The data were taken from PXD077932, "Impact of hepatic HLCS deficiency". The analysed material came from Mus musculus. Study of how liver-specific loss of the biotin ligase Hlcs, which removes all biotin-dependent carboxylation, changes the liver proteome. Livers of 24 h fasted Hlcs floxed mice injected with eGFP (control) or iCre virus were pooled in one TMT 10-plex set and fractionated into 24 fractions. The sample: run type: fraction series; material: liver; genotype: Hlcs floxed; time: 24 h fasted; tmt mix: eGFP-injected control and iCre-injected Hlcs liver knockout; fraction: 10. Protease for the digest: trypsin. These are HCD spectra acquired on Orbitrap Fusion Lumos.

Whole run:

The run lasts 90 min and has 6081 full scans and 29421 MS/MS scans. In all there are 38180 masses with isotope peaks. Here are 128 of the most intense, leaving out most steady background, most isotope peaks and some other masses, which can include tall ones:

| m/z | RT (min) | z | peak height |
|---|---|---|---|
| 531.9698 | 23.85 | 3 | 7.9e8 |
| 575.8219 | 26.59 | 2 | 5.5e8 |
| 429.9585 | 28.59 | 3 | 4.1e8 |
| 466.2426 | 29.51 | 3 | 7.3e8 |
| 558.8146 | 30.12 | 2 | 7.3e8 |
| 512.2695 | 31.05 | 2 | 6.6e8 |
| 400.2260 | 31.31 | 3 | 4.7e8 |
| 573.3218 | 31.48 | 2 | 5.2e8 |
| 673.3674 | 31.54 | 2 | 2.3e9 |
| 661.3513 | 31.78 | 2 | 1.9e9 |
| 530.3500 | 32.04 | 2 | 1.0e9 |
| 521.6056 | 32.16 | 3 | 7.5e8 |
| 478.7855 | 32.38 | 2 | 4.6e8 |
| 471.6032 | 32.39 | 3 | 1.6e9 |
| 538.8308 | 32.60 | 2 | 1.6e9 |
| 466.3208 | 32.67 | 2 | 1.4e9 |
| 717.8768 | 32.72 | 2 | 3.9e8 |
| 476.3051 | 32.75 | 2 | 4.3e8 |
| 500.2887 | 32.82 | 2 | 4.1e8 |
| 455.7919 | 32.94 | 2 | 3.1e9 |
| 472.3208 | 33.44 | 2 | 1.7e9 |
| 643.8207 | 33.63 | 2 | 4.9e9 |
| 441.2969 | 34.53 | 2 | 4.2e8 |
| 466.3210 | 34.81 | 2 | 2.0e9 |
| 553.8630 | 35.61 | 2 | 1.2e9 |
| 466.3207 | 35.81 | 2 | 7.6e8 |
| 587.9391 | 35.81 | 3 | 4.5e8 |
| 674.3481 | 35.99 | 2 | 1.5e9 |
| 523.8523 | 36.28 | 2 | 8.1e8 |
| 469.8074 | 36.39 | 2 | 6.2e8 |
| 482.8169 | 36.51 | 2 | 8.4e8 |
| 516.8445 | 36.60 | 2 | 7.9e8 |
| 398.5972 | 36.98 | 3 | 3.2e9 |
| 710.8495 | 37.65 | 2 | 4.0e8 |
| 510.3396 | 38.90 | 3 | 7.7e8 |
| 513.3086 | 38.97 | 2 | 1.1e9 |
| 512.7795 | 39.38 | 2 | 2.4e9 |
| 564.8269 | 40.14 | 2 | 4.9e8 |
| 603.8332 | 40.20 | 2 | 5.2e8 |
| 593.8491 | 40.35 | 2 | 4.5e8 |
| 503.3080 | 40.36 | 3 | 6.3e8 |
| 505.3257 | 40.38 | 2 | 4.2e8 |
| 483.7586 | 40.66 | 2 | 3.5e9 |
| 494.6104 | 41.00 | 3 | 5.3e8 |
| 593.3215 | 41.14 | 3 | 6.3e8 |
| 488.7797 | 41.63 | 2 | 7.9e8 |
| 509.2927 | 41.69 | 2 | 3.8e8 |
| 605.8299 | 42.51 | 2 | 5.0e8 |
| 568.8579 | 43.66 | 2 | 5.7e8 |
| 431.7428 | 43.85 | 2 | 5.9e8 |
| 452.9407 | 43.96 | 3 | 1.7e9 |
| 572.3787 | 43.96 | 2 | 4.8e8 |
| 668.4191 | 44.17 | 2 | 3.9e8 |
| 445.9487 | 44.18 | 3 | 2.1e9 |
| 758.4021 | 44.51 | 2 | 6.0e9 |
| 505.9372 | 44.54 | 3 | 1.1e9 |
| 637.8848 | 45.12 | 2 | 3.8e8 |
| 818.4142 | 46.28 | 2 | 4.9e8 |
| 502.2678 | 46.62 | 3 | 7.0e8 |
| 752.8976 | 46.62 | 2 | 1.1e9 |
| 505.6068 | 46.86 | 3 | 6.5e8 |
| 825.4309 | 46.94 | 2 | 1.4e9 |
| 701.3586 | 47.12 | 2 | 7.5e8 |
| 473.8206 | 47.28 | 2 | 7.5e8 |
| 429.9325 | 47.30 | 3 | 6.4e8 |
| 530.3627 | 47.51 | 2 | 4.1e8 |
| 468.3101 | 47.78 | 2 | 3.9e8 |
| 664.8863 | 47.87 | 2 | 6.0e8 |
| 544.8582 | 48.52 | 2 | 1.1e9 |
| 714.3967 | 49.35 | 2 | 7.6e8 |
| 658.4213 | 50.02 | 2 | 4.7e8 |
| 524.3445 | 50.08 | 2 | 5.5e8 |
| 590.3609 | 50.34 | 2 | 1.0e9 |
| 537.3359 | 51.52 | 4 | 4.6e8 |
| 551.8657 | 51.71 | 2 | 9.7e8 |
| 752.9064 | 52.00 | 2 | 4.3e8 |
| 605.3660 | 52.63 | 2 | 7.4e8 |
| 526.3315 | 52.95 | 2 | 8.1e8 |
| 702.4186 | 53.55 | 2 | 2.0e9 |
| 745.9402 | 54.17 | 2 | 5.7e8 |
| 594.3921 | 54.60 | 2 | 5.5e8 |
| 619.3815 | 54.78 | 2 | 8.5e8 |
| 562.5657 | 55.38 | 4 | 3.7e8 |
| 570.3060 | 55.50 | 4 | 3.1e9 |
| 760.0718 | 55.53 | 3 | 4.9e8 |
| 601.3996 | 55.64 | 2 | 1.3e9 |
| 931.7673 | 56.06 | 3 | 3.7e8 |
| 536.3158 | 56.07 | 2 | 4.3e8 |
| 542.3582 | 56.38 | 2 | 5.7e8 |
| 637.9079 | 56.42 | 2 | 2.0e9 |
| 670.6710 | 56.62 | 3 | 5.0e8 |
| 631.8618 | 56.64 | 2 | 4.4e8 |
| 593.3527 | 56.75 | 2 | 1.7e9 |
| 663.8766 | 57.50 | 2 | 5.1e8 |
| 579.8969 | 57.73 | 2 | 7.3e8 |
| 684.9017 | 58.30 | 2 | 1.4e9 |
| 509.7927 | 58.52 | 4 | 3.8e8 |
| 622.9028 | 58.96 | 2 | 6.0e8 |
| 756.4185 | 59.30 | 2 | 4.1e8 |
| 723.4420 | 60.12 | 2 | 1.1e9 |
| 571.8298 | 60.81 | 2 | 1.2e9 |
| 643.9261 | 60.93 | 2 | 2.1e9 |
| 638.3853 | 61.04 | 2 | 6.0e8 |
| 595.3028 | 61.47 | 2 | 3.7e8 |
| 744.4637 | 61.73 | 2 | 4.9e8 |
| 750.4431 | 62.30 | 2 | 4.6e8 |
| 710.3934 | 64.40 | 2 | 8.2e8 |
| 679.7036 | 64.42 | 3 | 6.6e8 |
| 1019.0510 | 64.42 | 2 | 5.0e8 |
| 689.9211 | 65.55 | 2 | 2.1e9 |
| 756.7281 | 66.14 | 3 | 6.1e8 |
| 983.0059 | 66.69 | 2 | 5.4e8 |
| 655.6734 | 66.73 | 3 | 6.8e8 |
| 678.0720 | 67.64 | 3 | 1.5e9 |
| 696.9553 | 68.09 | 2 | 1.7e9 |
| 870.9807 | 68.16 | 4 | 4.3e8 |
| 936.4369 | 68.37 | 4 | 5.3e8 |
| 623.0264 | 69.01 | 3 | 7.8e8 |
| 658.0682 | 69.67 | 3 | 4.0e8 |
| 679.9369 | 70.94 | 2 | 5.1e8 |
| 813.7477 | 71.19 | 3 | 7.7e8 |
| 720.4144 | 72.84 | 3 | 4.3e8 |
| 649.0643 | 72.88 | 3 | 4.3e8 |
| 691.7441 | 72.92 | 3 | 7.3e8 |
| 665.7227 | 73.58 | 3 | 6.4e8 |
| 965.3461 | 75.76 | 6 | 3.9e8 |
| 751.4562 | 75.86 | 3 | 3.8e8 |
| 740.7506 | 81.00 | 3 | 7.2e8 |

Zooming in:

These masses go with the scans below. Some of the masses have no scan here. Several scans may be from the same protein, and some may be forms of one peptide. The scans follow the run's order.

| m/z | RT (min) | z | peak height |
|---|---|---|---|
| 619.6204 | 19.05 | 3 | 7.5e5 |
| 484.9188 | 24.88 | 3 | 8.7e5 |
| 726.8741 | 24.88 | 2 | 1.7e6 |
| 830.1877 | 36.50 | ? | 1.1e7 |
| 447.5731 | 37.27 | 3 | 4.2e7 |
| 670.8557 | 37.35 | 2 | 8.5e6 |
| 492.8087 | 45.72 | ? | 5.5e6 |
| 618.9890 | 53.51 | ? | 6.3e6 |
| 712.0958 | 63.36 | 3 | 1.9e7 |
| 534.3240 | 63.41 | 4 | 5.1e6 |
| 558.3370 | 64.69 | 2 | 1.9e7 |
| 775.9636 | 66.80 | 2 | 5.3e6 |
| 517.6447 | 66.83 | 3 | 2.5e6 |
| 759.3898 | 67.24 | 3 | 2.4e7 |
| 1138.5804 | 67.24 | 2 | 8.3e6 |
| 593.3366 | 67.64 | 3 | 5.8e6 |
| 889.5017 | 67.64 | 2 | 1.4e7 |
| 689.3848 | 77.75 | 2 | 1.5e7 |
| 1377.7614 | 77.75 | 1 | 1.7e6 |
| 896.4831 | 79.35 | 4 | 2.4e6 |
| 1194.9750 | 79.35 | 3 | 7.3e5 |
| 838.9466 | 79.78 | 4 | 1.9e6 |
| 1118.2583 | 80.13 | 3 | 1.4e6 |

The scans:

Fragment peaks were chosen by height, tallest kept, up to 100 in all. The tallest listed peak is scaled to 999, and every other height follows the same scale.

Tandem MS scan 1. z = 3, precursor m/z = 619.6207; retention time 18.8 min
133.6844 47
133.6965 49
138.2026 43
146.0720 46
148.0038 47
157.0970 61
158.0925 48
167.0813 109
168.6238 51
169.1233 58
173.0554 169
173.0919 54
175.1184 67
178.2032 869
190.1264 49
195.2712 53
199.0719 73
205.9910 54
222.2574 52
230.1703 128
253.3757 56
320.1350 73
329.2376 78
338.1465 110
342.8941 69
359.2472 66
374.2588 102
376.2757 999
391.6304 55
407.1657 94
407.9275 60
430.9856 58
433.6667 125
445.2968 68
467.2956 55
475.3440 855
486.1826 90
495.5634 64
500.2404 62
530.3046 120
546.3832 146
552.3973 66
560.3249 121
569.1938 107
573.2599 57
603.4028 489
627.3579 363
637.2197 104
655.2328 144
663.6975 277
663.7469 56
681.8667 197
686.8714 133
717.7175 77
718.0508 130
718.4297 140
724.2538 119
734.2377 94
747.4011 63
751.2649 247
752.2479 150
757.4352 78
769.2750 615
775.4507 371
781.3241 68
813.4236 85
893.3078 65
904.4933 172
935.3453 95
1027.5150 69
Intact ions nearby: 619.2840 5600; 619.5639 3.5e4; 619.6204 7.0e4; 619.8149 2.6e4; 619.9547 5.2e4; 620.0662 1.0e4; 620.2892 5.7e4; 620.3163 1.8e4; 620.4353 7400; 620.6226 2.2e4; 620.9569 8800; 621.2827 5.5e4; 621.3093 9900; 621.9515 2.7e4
Leading candidate: EAHSDDNPSEGDGAVK[TMT6plex] (99%)
Protein: Rho guanine nucleotide exchange factor 12 (Arhgef12, Q8R4H2)
Peak annotations:
mz,ion
173.0554,int GD
173.0919,a2
230.1703,intact tag
320.1350,b3-H2O
338.1465,b3
359.2472,y1-NH3
376.2757,y1
407.1657,b4-H2O
433.6667,b8^2
475.3440,y2
486.1826,int PSEGD
546.3832,y3
603.4028,y4
637.2197,b6-H2O
655.2328,b6
718.4297,y5
751.2649,b7-H2O
752.2479,b7-NH3
757.4352,y6-H2O
769.2750,b7
775.4507,y6
904.4933,y7
935.3453,b9-H2O

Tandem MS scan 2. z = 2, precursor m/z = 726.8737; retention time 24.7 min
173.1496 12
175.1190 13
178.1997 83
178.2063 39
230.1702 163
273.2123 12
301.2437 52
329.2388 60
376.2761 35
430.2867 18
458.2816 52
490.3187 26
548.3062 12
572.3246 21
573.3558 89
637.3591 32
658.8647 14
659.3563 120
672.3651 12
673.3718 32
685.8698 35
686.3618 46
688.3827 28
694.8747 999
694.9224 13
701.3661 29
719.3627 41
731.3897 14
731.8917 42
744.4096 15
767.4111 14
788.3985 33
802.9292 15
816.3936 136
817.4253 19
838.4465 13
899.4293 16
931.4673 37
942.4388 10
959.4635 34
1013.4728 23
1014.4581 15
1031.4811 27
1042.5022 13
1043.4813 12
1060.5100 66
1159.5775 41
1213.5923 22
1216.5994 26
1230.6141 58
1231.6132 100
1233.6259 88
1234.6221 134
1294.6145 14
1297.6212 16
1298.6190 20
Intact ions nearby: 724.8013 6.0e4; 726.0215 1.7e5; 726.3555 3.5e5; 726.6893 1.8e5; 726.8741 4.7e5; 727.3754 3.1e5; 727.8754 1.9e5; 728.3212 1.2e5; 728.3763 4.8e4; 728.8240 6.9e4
Leading candidate: [TMT6plex]-VENEDM[Oxidation]NK[TMT6plex] (90%)
Protein: Septin-2 (Septin2, P42208)
Peak annotations:
mz,ion
230.1702,intact tag
301.2437,a1
329.2388,b1
376.2761,y1
430.2867,a2
458.2816,b2
490.3187,y2
572.3246,b3
573.3558,y3-CH4SO
637.3591,y3
673.3718,a4
688.3827,y4-CH4SO
694.8747,precursor-CH4SO^2
701.3661,b4
788.3985,a5
816.3936,b5
817.4253,y5-CH4SO
899.4293,b6-CH4SO
931.4673,y6-CH4SO
1013.4728,b7-CH4SO
1060.5100,y7-CH4SO

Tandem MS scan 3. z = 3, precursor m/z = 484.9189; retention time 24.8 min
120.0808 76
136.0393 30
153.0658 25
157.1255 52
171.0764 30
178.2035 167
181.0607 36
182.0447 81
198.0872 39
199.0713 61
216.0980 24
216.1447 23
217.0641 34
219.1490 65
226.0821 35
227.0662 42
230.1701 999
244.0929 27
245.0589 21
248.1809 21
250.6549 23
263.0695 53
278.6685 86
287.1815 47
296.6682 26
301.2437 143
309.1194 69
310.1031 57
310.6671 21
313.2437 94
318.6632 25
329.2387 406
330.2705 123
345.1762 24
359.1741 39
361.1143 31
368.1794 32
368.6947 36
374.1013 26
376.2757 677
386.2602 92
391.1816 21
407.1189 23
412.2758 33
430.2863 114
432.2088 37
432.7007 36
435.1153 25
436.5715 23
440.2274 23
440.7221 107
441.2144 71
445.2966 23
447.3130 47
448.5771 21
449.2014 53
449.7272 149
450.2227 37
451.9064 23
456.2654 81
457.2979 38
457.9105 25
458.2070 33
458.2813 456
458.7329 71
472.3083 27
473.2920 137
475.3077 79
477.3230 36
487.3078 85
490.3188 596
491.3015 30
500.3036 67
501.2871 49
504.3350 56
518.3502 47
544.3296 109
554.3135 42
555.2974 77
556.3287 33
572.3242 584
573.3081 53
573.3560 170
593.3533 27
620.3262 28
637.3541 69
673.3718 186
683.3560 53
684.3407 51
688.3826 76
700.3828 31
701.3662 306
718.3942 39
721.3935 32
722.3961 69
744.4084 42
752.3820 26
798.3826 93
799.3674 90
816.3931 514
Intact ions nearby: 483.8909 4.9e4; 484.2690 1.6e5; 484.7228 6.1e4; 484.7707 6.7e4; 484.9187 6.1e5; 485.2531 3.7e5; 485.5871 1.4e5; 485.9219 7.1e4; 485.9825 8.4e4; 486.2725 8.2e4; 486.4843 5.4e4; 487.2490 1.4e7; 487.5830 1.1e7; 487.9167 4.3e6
Same neutral mass as scan 2, in a different charge state and at about the same time. Shared peaks include that scan's b1, b2, b3, b4, b5, y1, y2 and y3.
Leading candidate: [TMT6plex]-VENEDM[Oxidation]NK[TMT6plex] (99%)
Protein: Septin-2 (Septin2, P42208)
Peak annotations:
mz,ion
216.0980,int EN-CO
226.0821,int EN-H2O
230.1701,intact tag
244.0929,int EN
263.0695,int DM[Oxidation]
301.2437,a1
310.6671,y3-NH3^2
329.2387,b1
368.1794,y4-NH3^2
376.2757,y1
430.2863,a2
432.2088,y5-H2O^2
432.7007,y5-NH3^2
441.2144,y5^2
458.2813,b2
472.3083,y2-H2O
473.2920,y2-NH3
490.3188,y2
544.3296,a3
554.3135,b3-H2O
555.2974,b3-NH3
572.3242,b3
573.3560,y3-CH4SO
620.3262,y3-NH3
637.3541,y3
673.3718,a4
683.3560,b4-H2O
684.3407,b4-NH3
688.3826,y4-CH4SO
701.3662,b4
752.3820,y4
798.3826,b5-H2O
799.3674,b5-NH3
816.3931,b5

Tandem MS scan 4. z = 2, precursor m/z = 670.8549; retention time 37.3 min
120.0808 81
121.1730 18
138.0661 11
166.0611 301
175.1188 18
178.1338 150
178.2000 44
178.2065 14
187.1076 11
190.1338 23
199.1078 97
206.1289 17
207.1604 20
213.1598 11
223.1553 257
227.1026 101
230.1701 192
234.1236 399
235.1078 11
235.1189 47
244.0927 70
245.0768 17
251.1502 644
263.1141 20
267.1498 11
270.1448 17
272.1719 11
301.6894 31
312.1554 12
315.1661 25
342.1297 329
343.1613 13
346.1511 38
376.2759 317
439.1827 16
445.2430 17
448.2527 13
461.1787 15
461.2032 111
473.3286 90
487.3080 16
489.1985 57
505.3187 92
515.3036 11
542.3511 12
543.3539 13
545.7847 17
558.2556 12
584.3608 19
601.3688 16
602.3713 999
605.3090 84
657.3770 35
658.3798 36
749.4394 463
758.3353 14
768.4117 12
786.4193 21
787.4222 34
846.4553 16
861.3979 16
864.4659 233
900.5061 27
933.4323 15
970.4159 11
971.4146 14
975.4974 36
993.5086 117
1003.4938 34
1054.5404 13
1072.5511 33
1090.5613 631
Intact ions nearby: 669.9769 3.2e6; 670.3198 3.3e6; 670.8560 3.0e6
Leading candidate: LHPEDFPEK[TMT6plex] (99%)
Protein: NADH dehydrogenase [ubiquinone] 1 subunit C2 (Ndufc2, Q9CQ54)
Peak annotations:
mz,ion
120.0808,imm(F)
199.1078,int PE-CO
223.1553,a2
227.1026,int PE
230.1701,intact tag
235.1189,int HP
245.0768,int ED
251.1502,b2
342.1297,int PED
376.2759,y1
487.3080,y2-H2O
489.1985,int PEDF
505.3187,y2
545.7847,y7^2
584.3608,y3-H2O
602.3713,y3
605.3090,y8-H2O^2
749.4394,y4
846.4553,y5-H2O
864.4659,y5
975.4974,y6-H2O
993.5086,y6
1072.5511,y7-H2O
1090.5613,y7

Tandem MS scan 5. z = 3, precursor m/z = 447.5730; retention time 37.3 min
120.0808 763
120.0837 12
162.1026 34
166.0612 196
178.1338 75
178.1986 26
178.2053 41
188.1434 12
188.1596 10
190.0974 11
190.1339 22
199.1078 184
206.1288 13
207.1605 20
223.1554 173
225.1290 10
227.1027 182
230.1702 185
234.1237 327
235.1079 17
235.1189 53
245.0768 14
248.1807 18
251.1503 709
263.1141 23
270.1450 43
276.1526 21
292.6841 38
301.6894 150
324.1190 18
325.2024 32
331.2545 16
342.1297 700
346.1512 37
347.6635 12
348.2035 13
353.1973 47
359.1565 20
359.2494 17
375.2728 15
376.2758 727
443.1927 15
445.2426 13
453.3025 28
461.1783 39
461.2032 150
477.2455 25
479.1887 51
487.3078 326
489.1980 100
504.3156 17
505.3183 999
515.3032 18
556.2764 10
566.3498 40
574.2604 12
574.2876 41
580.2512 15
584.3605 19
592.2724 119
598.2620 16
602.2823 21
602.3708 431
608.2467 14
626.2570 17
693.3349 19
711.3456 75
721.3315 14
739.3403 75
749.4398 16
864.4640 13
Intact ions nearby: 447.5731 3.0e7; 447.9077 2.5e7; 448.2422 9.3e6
The same neutral mass as scan 4, in a different charge state and at about the same time. The peaks in common include scan 4's b2, y1, y2, y3, y4 and y5.
Leading candidate: LHPEDFPEK[TMT6plex] (99%)
Protein: NADH dehydrogenase [ubiquinone] 1 subunit C2 (Ndufc2, Q9CQ54)
Peak annotations:
mz,ion
120.0808,imm(F)
199.1078,int PE-CO
223.1554,a2
227.1027,int PE
230.1702,intact tag
235.1189,int HP
245.0768,int ED
251.1503,b2
292.6841,y3-H2O^2
301.6894,y3^2
324.1190,int PED-H2O
342.1297,int PED
348.2035,b3
359.2494,y1-NH3
376.2758,y1
477.2455,b4
479.1887,int HPED
487.3078,y2-H2O
489.1980,int PEDF
505.3183,y2
574.2604,b5-H2O
584.3605,y3-H2O
592.2724,b5
602.3708,y3
711.3456,a6
721.3315,b6-H2O
739.3403,b6
749.4398,y4
864.4640,y5

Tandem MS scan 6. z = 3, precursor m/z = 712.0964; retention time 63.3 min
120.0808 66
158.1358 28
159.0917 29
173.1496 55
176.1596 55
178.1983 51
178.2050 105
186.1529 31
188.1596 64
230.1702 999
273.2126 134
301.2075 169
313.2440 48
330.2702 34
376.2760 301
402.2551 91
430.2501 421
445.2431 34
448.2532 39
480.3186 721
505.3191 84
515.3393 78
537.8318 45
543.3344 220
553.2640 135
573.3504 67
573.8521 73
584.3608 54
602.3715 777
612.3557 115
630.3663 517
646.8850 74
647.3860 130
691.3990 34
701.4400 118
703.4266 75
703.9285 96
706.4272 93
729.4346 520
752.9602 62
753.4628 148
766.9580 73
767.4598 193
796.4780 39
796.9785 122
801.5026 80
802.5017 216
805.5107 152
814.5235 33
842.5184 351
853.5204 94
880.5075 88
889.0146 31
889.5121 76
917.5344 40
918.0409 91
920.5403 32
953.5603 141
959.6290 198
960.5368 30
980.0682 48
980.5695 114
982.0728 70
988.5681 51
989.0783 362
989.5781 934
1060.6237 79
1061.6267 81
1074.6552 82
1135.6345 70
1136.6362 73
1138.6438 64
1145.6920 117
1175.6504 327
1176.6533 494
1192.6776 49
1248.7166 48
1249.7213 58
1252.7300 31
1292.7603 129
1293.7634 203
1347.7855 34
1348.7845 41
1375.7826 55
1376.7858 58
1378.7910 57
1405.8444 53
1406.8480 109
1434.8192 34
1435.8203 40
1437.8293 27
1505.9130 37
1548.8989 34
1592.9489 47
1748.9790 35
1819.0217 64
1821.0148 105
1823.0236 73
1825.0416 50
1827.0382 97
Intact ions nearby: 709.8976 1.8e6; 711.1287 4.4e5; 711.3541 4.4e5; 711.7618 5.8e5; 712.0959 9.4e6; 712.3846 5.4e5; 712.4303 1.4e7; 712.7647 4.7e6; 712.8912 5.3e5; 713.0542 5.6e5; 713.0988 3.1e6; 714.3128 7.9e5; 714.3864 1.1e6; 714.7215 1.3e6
Leading candidate: [TMT6plex]-AELSVIFADK[TMT6plex]PEK[TMT6plex] (99%)
Protein: Long-chain-fatty-acid--CoA ligase 1 (Acsl1, P41216)
Peak annotations:
mz,ion
120.0808,imm(F)
230.1702,intact tag
273.2126,a1
301.2075,b1
376.2760,y1
402.2551,a2
430.2501,b2
480.3186,y4^2
505.3191,y2
515.3393,a3
537.8318,y5^2
543.3344,b3
573.3504,y6^2
573.8521,y6^2 M+1
584.3608,y3-H2O
602.3715,y3
612.3557,b4-H2O
630.3663,b4
646.8850,y7^2
691.3990,int FADK[TMT6plex]
701.4400,a5
703.4266,y8^2
703.9285,y8^2 M+1
706.4272,precursor-NH3^3
729.4346,b5
752.9602,y9^2
766.9580,b10^2
796.4780,y10^2
814.5235,a6
842.5184,b6
917.5344,y12^2
959.6290,y4
989.5781,b7
1060.6237,b8
1061.6267,b8 M+1
1074.6552,y5
1145.6920,y6
1175.6504,b9
1292.7603,y7
1293.7634,y7 M+1
1405.8444,y8

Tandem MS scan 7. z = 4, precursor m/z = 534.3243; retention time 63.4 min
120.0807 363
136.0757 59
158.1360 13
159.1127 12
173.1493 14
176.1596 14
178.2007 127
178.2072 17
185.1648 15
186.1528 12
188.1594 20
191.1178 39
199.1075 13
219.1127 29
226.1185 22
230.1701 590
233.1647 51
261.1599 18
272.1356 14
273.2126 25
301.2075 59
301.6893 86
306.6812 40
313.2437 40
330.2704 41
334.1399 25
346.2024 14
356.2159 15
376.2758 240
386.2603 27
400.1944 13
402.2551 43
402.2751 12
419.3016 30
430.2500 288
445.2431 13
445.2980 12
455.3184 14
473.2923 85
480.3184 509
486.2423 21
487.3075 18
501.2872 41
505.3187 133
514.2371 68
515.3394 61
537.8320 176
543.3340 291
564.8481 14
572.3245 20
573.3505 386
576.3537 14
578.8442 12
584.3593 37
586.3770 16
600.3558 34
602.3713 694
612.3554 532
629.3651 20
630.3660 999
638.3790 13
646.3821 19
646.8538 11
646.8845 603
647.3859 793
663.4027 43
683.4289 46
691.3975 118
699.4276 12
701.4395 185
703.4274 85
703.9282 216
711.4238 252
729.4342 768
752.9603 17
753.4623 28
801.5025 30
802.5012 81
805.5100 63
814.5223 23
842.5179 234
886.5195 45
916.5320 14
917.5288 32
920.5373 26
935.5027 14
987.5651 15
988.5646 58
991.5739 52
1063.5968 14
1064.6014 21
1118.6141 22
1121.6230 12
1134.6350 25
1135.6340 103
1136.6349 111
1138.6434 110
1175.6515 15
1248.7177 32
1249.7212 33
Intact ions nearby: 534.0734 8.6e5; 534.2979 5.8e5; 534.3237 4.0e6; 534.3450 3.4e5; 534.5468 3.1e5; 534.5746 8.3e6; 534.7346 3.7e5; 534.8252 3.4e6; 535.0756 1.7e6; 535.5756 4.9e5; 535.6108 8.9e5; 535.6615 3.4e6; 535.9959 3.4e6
Same neutral mass as scan 6, in a different charge state and at about the same time. Recurring here: that scan's y2, y3, y4^2, y5^2, y6^2, y7^2, y8^2 and y9^2.
Leading candidate: [TMT6plex]-AELSVIFADK[TMT6plex]PEK[TMT6plex] (99%)
Protein: Long-chain-fatty-acid--CoA ligase 1 (Acsl1, P41216)
Peak annotations:
mz,ion
120.0807,imm(F)
191.1178,int FA-CO
219.1127,int FA
230.1701,intact tag
233.1647,int IF-CO
261.1599,int IF
273.2126,a1
301.2075,b1
301.6893,y3^2
334.1399,int FAD
376.2758,y1
402.2551,a2
430.2500,b2
445.2980,int DK[TMT6plex]-CO
455.3184,int K[TMT6plex]P
473.2923,int DK[TMT6plex]
480.3184,y4^2
487.3075,y2-H2O
505.3187,y2
515.3394,a3
537.8320,y5^2
543.3340,b3
573.3505,y6^2
584.3593,y3-H2O
602.3713,y3
612.3554,b4-H2O
630.3660,b4
646.8845,y7^2
647.3859,y7^2 M+1
691.3975,int FADK[TMT6plex]
701.4395,a5
703.4274,y8^2
711.4238,b5-H2O
729.4342,b5
752.9603,y9^2
753.4623,y9^2 M+1
814.5223,a6
842.5179,b6
1175.6515,b9

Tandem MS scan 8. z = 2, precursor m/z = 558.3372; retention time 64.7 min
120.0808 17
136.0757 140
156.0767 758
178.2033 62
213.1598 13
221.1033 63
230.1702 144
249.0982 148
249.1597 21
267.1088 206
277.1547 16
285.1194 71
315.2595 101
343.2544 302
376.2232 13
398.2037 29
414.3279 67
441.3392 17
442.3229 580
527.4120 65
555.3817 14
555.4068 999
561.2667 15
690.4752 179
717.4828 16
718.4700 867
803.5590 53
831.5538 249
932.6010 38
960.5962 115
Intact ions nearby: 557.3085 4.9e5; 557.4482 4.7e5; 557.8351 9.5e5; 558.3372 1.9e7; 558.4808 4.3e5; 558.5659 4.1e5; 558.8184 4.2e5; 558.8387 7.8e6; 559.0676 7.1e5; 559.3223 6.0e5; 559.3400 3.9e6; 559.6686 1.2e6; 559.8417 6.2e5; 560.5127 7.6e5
Leading candidate: [TMT6plex]-LVLYLEH (99%)
Protein: Prosaposin (Psap, Q61207)
Peak annotations:
mz,ion
136.0757,imm(Y)
156.0767,y1
213.1598,int VL
230.1702,intact tag
249.1597,int LY-CO
267.1088,y2-H2O
277.1547,int LY
285.1194,y2
315.2595,a1
343.2544,b1
376.2232,int VLY
398.2037,y3
414.3279,a2
442.3229,b2
527.4120,a3
555.4068,b3
561.2667,y4
690.4752,a4
718.4700,b4
803.5590,a5
831.5538,b5
932.6010,a6
960.5962,b6

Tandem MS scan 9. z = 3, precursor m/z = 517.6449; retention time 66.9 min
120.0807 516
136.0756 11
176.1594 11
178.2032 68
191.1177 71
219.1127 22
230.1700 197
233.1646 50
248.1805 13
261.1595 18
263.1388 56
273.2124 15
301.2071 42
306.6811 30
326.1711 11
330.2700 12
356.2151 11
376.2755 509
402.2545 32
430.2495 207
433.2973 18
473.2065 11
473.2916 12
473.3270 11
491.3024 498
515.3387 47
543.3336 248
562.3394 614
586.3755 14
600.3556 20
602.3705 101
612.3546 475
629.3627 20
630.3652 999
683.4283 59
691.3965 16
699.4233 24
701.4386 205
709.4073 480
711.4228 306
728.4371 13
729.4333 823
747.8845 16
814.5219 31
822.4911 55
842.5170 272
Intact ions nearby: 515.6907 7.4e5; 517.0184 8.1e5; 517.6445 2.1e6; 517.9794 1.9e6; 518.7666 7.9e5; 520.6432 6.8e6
Relative to scan 6, this peptide measures about 583.35 Da lighter. The peaks in common include scan 6's b1, b2, b3, b4, b5, b6 and y1. Moved by the same mass: scan 6's y5 to 491.3024 (y2 here), y6 to 562.3394 (y3 here), y7 to 709.4073 (y4 here), y8 to 822.4911 (y5 here).
Leading candidate: [TMT6plex]-AELSVIFADK[TMT6plex] (99%)
Protein: Long-chain-fatty-acid--CoA ligase 1 (Acsl1, P41216)
Peak annotations:
mz,ion
120.0807,imm(F)
191.1177,int FA-CO
219.1127,int FA
230.1700,intact tag
233.1646,int IF-CO
261.1595,int IF
273.2124,a1
301.2071,b1
376.2755,y1
402.2545,a2
430.2495,b2
473.2916,y2-H2O
491.3024,y2
515.3387,a3
543.3336,b3
562.3394,y3
602.3705,a4
612.3546,b4-H2O
630.3652,b4
691.3965,y4-H2O
701.4386,a5
709.4073,y4
711.4228,b5-H2O
729.4333,b5
814.5219,a6
822.4911,y5
842.5170,b6

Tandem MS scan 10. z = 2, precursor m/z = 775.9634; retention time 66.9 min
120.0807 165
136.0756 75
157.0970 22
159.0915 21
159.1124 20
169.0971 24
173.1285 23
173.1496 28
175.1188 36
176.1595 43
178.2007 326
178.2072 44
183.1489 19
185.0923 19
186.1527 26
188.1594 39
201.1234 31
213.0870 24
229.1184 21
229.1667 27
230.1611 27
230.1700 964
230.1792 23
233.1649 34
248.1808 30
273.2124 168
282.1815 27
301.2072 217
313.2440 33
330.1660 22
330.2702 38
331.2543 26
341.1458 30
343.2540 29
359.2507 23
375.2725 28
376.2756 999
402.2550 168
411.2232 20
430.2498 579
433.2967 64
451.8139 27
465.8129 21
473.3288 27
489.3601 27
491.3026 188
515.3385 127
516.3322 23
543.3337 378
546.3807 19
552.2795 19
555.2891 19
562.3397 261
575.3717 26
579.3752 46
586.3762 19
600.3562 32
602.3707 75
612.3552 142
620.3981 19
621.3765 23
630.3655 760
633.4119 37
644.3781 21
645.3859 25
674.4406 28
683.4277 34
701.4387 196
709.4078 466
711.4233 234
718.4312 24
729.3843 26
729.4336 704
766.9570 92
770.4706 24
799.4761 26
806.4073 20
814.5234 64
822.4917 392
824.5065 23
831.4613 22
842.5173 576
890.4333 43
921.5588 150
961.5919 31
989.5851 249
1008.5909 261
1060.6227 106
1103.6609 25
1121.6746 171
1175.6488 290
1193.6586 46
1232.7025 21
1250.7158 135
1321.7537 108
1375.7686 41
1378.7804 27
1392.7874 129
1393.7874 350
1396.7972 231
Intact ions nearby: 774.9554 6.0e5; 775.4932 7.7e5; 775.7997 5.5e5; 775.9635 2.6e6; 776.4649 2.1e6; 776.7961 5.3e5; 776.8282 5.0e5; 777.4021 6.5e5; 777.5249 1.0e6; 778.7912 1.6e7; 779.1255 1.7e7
The same neutral mass as scan 9, in a different charge state and at about the same time. Shared peaks include scan 9's b4, b5, b6, y1, y2, y3, y4 and y5.
Leading candidate: [TMT6plex]-AELSVIFADK[TMT6plex] (99%)
Protein: Long-chain-fatty-acid--CoA ligase 1 (Acsl1, P41216)
Peak annotations:
mz,ion
120.0807,imm(F)
173.1285,int LS-CO
201.1234,int LS
230.1700,intact tag
273.2124,a1
301.2072,b1
330.1660,int ELS
359.2507,y1-NH3
376.2756,y1
402.2550,a2
430.2498,b2
491.3026,y2
515.3385,a3
543.3337,b3
562.3397,y3
602.3707,a4
612.3552,b4-H2O
630.3655,b4
701.4387,a5
709.4078,y4
711.4233,b5-H2O
729.4336,b5
766.9570,precursor-H2O^2
814.5234,a6
822.4917,y5
824.5065,b6-H2O
842.5173,b6
921.5588,y6
961.5919,a7
989.5851,b7
1008.5909,y7
1060.6227,b8
1103.6609,y8-H2O
1121.6746,y8
1175.6488,b9
1232.7025,y9-H2O
1250.7158,y9

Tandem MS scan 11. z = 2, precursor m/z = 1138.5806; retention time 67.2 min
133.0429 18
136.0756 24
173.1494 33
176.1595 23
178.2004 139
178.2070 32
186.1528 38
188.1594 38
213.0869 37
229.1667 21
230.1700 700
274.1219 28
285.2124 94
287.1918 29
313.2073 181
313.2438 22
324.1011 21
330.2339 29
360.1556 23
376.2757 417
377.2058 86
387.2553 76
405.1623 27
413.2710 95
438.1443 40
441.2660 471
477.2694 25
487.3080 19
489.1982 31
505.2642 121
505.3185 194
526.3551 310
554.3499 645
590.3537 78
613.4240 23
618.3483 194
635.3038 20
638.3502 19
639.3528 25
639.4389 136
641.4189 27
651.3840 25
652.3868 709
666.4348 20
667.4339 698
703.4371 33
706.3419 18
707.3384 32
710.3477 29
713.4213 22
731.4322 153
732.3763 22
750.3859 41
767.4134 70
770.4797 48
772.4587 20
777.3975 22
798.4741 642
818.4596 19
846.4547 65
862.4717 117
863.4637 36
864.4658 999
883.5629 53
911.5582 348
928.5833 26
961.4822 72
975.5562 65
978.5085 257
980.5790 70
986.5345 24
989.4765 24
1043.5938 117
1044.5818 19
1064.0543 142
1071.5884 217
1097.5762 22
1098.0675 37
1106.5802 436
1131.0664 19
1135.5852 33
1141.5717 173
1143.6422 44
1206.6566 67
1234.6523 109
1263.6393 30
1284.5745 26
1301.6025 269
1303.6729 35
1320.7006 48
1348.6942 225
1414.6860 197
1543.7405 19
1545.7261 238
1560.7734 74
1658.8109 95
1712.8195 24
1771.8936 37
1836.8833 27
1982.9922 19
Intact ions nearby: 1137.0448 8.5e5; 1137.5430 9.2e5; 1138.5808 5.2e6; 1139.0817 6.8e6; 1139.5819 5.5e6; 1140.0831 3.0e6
Leading candidate: [TMT6plex]-M[Oxidation]QLIMLC[Carbamidomethyl]YNPDFEK[TMT6plex] (99%)
Protein: Glutathione S-transferase Mu 1 (Gstm1, P10649)
Peak annotations:
mz,ion
133.0429,imm(C(cam))
136.0756,imm(Y)
230.1700,intact tag
360.1556,int PDF
376.2757,y1
377.2058,b1
405.1623,int MLC[Carbamidomethyl]
438.1443,int C[Carbamidomethyl]YN
441.2660,b2-CH4SO
477.2694,a2
487.3080,y2-H2O
489.1982,int PDFE
505.2642,b2
505.3185,y2
554.3499,b3-CH4SO
590.3537,a3
618.3483,b3
652.3868,y3
667.4339,b4-CH4SO
703.4371,a4
713.4213,b4-H2O
731.4322,b4
750.3859,y4-NH3
767.4134,y4
798.4741,b5-CH4SO
846.4547,y5-H2O
862.4717,b5
864.4658,y5
911.5582,b6-CH4SO
961.4822,y6-NH3
975.5562,b6
978.5085,y6
1071.5884,b7-CH4SO
1106.5802,precursor-CH4SO^2
1135.5852,b7
1141.5717,y7
1234.6523,b8-CH4SO
1284.5745,y8-NH3
1301.6025,y8
1348.6942,b9-CH4SO
1414.6860,y9
1545.7261,y10
1560.7734,b11-CH4SO
1658.8109,y11
1771.8936,y12
1836.8833,b13-CH4SO

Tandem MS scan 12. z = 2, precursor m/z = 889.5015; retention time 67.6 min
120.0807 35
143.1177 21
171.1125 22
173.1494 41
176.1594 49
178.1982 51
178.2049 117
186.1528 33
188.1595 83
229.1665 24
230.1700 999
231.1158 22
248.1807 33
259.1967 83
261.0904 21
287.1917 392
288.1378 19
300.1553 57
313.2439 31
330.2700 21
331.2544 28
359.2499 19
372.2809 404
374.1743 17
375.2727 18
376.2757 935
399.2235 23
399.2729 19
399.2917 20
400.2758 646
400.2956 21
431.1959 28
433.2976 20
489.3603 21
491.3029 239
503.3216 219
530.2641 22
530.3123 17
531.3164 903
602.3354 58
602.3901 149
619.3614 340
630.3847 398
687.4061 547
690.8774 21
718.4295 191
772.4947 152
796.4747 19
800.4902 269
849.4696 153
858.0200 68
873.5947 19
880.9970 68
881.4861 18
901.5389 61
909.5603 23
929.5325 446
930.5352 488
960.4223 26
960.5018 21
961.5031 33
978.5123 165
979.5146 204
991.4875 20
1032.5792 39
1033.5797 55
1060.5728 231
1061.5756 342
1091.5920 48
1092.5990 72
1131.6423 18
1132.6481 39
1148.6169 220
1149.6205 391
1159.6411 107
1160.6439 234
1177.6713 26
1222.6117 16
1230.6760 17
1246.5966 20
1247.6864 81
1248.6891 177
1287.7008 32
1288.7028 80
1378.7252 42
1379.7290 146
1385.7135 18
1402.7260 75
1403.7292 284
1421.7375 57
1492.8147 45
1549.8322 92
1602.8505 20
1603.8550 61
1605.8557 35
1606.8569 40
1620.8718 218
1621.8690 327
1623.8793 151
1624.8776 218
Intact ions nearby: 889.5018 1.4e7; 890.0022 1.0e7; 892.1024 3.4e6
Leading candidate: [TMT6plex]-GLMVGIEMVQDK[TMT6plex] (99%)
Protein: Alanine--glyoxylate aminotransferase 2, mitochondrial (Agxt2, Q3UEG6)
Peak annotations:
mz,ion
143.1177,int GI-CO
171.1125,int GI
230.1700,intact tag
231.1158,int MV
259.1967,a1
261.0904,int EM
287.1917,b1
288.1378,int MVG
300.1553,int GIE
359.2499,y1-NH3
372.2809,a2
374.1743,int IEM
376.2757,y1
399.2235,int VGIE
400.2758,b2
431.1959,int GIEM
491.3029,y2
503.3216,a3
531.3164,b3
602.3354,y3-NH3
602.3901,a4
619.3614,y3
630.3847,b4
687.4061,b5
718.4295,y4
772.4947,a6
800.4902,b6
849.4696,y5
901.5389,a7
929.5325,b7
930.5352,b7 M+1
960.5018,y6-H2O
978.5123,y6
979.5146,y6 M+1
1032.5792,a8
1060.5728,b8
1091.5920,y7
1131.6423,a9
1148.6169,y8
1159.6411,b9
1247.6864,y9
1287.7008,b10
1378.7252,y10
1402.7260,b11

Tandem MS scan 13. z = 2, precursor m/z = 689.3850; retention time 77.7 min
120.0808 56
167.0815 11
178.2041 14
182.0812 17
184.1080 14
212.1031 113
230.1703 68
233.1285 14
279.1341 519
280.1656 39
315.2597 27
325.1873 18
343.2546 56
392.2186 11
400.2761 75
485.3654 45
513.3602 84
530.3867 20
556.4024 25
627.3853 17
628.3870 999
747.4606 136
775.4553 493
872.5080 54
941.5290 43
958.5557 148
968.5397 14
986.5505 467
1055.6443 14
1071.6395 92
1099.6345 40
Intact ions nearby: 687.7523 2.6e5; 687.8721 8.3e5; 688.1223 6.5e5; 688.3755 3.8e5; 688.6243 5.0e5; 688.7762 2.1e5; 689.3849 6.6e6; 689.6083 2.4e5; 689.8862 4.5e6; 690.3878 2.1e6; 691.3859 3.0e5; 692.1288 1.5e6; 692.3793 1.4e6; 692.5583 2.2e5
Leading candidate: [TMT6plex]-LGLDFPNLPY (99%)
Protein: Glutathione S-transferase Mu 1 (Gstm1, P10649) (or a close relative)
Peak annotations:
mz,ion
120.0808,imm(F)
182.0812,y1
184.1080,int PN-CO
212.1031,int PN
230.1703,intact tag
279.1341,y2
315.2597,a1
325.1873,int PNL
343.2546,b1
392.2186,y3
400.2761,b2
485.3654,a3
513.3602,b3
628.3870,b4
747.4606,a5
775.4553,b5
872.5080,b6
958.5557,a7
968.5397,b7-H2O
986.5505,b7
1071.6395,a8
1099.6345,b8

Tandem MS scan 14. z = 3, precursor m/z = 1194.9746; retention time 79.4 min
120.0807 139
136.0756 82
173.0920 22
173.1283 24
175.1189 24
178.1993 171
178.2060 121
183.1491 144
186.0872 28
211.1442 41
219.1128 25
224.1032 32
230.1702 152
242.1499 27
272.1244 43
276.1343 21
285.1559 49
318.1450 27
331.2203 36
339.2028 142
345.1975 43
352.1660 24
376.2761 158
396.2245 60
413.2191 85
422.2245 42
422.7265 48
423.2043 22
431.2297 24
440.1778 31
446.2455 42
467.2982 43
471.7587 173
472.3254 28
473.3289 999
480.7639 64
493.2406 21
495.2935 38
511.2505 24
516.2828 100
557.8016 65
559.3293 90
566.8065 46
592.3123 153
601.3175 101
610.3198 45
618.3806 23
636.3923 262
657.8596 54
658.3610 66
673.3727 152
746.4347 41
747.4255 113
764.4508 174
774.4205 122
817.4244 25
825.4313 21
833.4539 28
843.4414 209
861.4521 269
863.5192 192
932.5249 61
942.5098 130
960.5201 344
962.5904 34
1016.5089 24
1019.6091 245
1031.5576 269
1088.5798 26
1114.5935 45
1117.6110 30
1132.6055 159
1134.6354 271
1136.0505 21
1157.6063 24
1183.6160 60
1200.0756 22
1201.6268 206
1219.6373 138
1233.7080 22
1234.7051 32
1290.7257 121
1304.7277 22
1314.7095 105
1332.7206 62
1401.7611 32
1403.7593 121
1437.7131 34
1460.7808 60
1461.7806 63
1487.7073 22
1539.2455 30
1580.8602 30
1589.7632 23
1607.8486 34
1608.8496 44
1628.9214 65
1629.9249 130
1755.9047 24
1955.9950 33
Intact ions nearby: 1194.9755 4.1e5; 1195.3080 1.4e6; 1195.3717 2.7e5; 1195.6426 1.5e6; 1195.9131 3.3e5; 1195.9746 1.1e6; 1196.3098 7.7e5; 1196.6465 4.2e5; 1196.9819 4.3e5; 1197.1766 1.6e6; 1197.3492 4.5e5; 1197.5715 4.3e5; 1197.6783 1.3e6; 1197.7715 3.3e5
Leading candidate: [TMT6plex]-DTLNTSVATSIAGFFAEPIQGVN[Deamidated]GVVQYPK[TMT6plex] (99%)
Protein: Alanine--glyoxylate aminotransferase 2, mitochondrial (Agxt2, Q3UEG6)
Peak annotations:
mz,ion
120.0807,imm(F)
136.0756,imm(Y)
173.0920,int AT
183.1491,int PI-CO
186.0872,int QG
211.1442,int PI
219.1128,int FA
230.1702,intact tag
242.1499,int IQ
272.1244,int GVN[Deamidated]
276.1343,int AGF
285.1559,int QGV
339.2028,int PIQ
345.1975,b1
352.1660,int GFF
376.2761,y1
396.2245,int PIQG
423.2043,int AGFF
446.2455,b2
473.3289,y2
495.2935,int PIQGV
559.3293,b3
610.3198,int PIQGVN[Deamidated]
618.3806,y3-H2O
636.3923,y3
673.3727,b4
747.4255,y4-NH3
764.4508,y4
774.4205,b5
833.4539,a6
843.4414,b6-H2O
861.4521,b6
863.5192,y5
932.5249,a7
942.5098,b7-H2O
960.5201,b7
962.5904,y6
1019.6091,y7
1031.5576,b8
1114.5935,b9-H2O
1117.6110,y8-NH3
1132.6055,b9
1134.6354,y8
1201.6268,b10-H2O
1219.6373,b10
1233.7080,y9
1234.7051,y9 M+1
1290.7257,y10
1304.7277,a11
1314.7095,b11-H2O
1332.7206,b11
1401.7611,y11-NH3
1403.7593,b12
1460.7808,b13
1461.7806,b13 M+1
1607.8486,b14
1608.8496,b14 M+1
1628.9214,y13

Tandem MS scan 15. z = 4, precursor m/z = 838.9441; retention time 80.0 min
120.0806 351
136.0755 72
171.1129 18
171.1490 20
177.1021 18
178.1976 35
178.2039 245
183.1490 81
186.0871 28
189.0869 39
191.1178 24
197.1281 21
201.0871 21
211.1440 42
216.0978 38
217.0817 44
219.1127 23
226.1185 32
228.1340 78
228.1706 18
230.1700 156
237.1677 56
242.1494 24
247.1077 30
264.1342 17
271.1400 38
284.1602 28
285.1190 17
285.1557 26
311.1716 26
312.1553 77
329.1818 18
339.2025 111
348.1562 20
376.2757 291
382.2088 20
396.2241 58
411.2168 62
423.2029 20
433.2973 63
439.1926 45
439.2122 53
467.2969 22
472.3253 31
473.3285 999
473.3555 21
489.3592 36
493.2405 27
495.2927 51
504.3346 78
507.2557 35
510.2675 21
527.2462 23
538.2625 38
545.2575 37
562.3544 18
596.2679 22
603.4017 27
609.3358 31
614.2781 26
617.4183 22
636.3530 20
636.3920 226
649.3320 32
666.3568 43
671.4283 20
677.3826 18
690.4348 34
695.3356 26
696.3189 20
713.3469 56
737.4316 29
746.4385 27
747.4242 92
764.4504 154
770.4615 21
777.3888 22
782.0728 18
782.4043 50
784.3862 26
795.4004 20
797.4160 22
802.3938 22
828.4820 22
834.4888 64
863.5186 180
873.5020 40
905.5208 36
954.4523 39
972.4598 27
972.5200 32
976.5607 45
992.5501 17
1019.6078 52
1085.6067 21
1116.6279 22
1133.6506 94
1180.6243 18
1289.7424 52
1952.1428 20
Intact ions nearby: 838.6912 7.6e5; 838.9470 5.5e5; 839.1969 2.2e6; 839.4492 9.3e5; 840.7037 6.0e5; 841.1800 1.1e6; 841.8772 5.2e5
Against scan 14, the neutral mass is about 230.15 Da lighter. Recurring here: scan 14's y1, y2, y3, y4, y5 and y7.
Leading candidate: DTLNTSVATSIAGFFAEPIQGVNGVVQYPK[TMT6plex] (90%)
Protein: Alanine--glyoxylate aminotransferase 2, mitochondrial (Agxt2, Q3UEG6)
Peak annotations:
mz,ion
120.0806,imm(F)
136.0755,imm(Y)
171.1129,int VA
183.1490,int PI-CO
186.0871,int QG
189.0869,a2
191.1178,int FA-CO
201.0871,int AE
211.1440,int PI
216.0978,int NT
217.0817,b2
219.1127,int FA
228.1340,int LN
230.1700,intact tag
237.1677,y2^2
242.1494,int IQ
271.1400,int GVN
285.1557,int QGV
311.1716,int TLN-H2O
312.1553,b3-H2O
329.1818,int TLN
339.2025,int PIQ
348.1562,int FAE
376.2757,y1
396.2241,int PIQG
423.2029,int AGFF
473.3285,y2
495.2927,int PIQGV
527.2462,b5-H2O
545.2575,b5
609.3358,int PIQGVN
614.2781,b6-H2O
636.3920,y3
713.3469,b7-H2O
746.4385,y4-H2O
747.4242,y4-NH3
764.4504,y4
784.3862,b8-H2O
802.3938,b8
863.5186,y5
972.4598,b10-H2O
1019.6078,y7
1116.6279,y8-NH3
1133.6506,y8
1289.7424,y10

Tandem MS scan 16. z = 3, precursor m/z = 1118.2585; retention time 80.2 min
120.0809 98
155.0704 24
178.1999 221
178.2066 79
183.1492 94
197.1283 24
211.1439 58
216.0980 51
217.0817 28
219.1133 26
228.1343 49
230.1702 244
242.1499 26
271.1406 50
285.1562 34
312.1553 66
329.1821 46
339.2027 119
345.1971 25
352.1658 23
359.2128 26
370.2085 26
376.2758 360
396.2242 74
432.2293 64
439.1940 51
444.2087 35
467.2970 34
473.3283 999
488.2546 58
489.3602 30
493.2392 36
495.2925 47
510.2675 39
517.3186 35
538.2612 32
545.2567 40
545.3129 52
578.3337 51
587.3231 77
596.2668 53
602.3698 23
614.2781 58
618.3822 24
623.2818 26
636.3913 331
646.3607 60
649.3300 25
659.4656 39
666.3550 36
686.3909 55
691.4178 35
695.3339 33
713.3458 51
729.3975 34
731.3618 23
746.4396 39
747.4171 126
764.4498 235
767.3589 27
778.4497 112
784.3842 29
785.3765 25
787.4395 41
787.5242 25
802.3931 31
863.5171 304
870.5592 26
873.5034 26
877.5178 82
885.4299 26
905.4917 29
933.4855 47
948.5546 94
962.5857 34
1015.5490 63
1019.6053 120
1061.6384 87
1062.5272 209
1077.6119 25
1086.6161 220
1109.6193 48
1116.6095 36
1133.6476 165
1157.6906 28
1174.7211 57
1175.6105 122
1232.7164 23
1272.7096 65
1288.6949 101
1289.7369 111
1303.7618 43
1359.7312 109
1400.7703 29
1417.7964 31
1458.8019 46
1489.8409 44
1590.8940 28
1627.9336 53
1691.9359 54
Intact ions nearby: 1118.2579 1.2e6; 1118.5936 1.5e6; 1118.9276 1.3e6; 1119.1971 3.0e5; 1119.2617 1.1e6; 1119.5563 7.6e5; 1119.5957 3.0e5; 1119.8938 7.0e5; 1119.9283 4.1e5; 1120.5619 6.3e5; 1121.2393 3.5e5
Same neutral mass as scan 15, in a different charge state and at about the same time. Recurring here: scan 15's y1, y2, y3, y4, y5, y7, y8 and y10.
Leading candidate: DTLNTSVATSIAGFFAEPIQGVNGVVQYPK[TMT6plex] (99%)
Protein: Alanine--glyoxylate aminotransferase 2, mitochondrial (Agxt2, Q3UEG6)
Peak annotations:
mz,ion
120.0809,imm(F)
183.1492,int PI-CO
211.1439,int PI
216.0980,int NT
217.0817,b2
219.1133,int FA
228.1343,int LN
230.1702,intact tag
242.1499,int IQ
271.1406,int GVN
285.1562,int QGV
312.1553,b3-H2O
329.1821,int TLN
339.2027,int PIQ
352.1658,int GFF
370.2085,int VNGV
376.2758,y1
396.2242,int PIQG
444.2087,b4
473.3283,y2
495.2925,int PIQGV
545.2567,b5
614.2781,b6-H2O
618.3822,y3-H2O
636.3913,y3
713.3458,b7-H2O
731.3618,b7
746.4396,y4-H2O
747.4171,y4-NH3
764.4498,y4
784.3842,b8-H2O
802.3931,b8
863.5171,y5
885.4299,b9-H2O
962.5857,y6
1019.6053,y7
1133.6476,y8
1232.7164,y9
1272.7096,y10-NH3
1289.7369,y10
1400.7703,y11-NH3
1417.7964,y11
1627.9336,y13

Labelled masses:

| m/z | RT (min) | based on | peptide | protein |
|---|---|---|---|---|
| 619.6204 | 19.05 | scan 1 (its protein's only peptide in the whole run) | EAHSDDNPSEGDGAVK[TMT6plex] | Arhgef12 (rests on one peptide) |
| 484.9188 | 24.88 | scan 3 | [TMT6plex]-VENEDM[Oxidation]NK[TMT6plex] | Septin2 |
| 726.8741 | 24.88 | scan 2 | [TMT6plex]-VENEDM[Oxidation]NK[TMT6plex] | Septin2 |
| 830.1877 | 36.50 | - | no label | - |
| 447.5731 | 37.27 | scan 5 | LHPEDFPEK[TMT6plex] | Ndufc2 |
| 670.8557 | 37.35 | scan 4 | LHPEDFPEK[TMT6plex] | Ndufc2 |
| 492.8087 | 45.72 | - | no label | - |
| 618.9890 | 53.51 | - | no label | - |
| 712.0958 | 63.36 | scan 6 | [TMT6plex]-AELSVIFADK[TMT6plex]PEK[TMT6plex] | Acsl1 |
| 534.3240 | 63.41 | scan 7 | [TMT6plex]-AELSVIFADK[TMT6plex]PEK[TMT6plex] | Acsl1 |
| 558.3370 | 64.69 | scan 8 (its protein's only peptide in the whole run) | [TMT6plex]-LVLYLEH | Psap (rests on one peptide) |
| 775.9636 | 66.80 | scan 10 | [TMT6plex]-AELSVIFADK[TMT6plex] | Acsl1 |
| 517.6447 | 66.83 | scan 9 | [TMT6plex]-AELSVIFADK[TMT6plex] | Acsl1 |
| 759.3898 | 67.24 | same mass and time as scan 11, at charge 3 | [TMT6plex]-M[Oxidation]QLIMLC[Carbamidomethyl]YNPDFEK[TMT6plex] | Gstm1 |
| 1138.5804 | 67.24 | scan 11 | [TMT6plex]-M[Oxidation]QLIMLC[Carbamidomethyl]YNPDFEK[TMT6plex] | Gstm1 |
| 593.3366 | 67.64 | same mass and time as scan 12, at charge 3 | [TMT6plex]-GLMVGIEMVQDK[TMT6plex] | Agxt2 |
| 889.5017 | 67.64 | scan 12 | [TMT6plex]-GLMVGIEMVQDK[TMT6plex] | Agxt2 |
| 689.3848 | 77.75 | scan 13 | [TMT6plex]-LGLDFPNLPY | Gstm1 (or a close relative) |
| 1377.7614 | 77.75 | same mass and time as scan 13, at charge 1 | [TMT6plex]-LGLDFPNLPY | Gstm1 (or a close relative) |
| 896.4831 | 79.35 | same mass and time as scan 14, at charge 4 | [TMT6plex]-DTLNTSVATSIAGFFAEPIQGVN[Deamidated]GVVQYPK[TMT6plex] | Agxt2 |
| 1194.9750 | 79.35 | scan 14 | [TMT6plex]-DTLNTSVATSIAGFFAEPIQGVN[Deamidated]GVVQYPK[TMT6plex] | Agxt2 |
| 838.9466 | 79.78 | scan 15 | DTLNTSVATSIAGFFAEPIQGVNGVVQYPK[TMT6plex] | Agxt2 |
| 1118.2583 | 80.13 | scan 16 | DTLNTSVATSIAGFFAEPIQGVNGVVQYPK[TMT6plex] | Agxt2 |

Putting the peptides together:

- Scans 6, 7, 9 and 10: 2 peptides of Long-chain-fatty-acid--CoA ligase 1 (Acsl1, P41216). These scans cover residues 194-206 of its 699 residues.
- Scans 11 and 13: 2 peptides of Glutathione S-transferase Mu 1 (Gstm1, P10649). These scans cover residues 53-62 and 109-122 of its 218 residues. 1 of the peptides could also come from a close relative.
- Scans 12, 14, 15 and 16: 2 peptides of Alanine--glyoxylate aminotransferase 2, mitochondrial (Agxt2, Q3UEG6). These scans cover residues 270-299 and 434-445 of its 513 residues.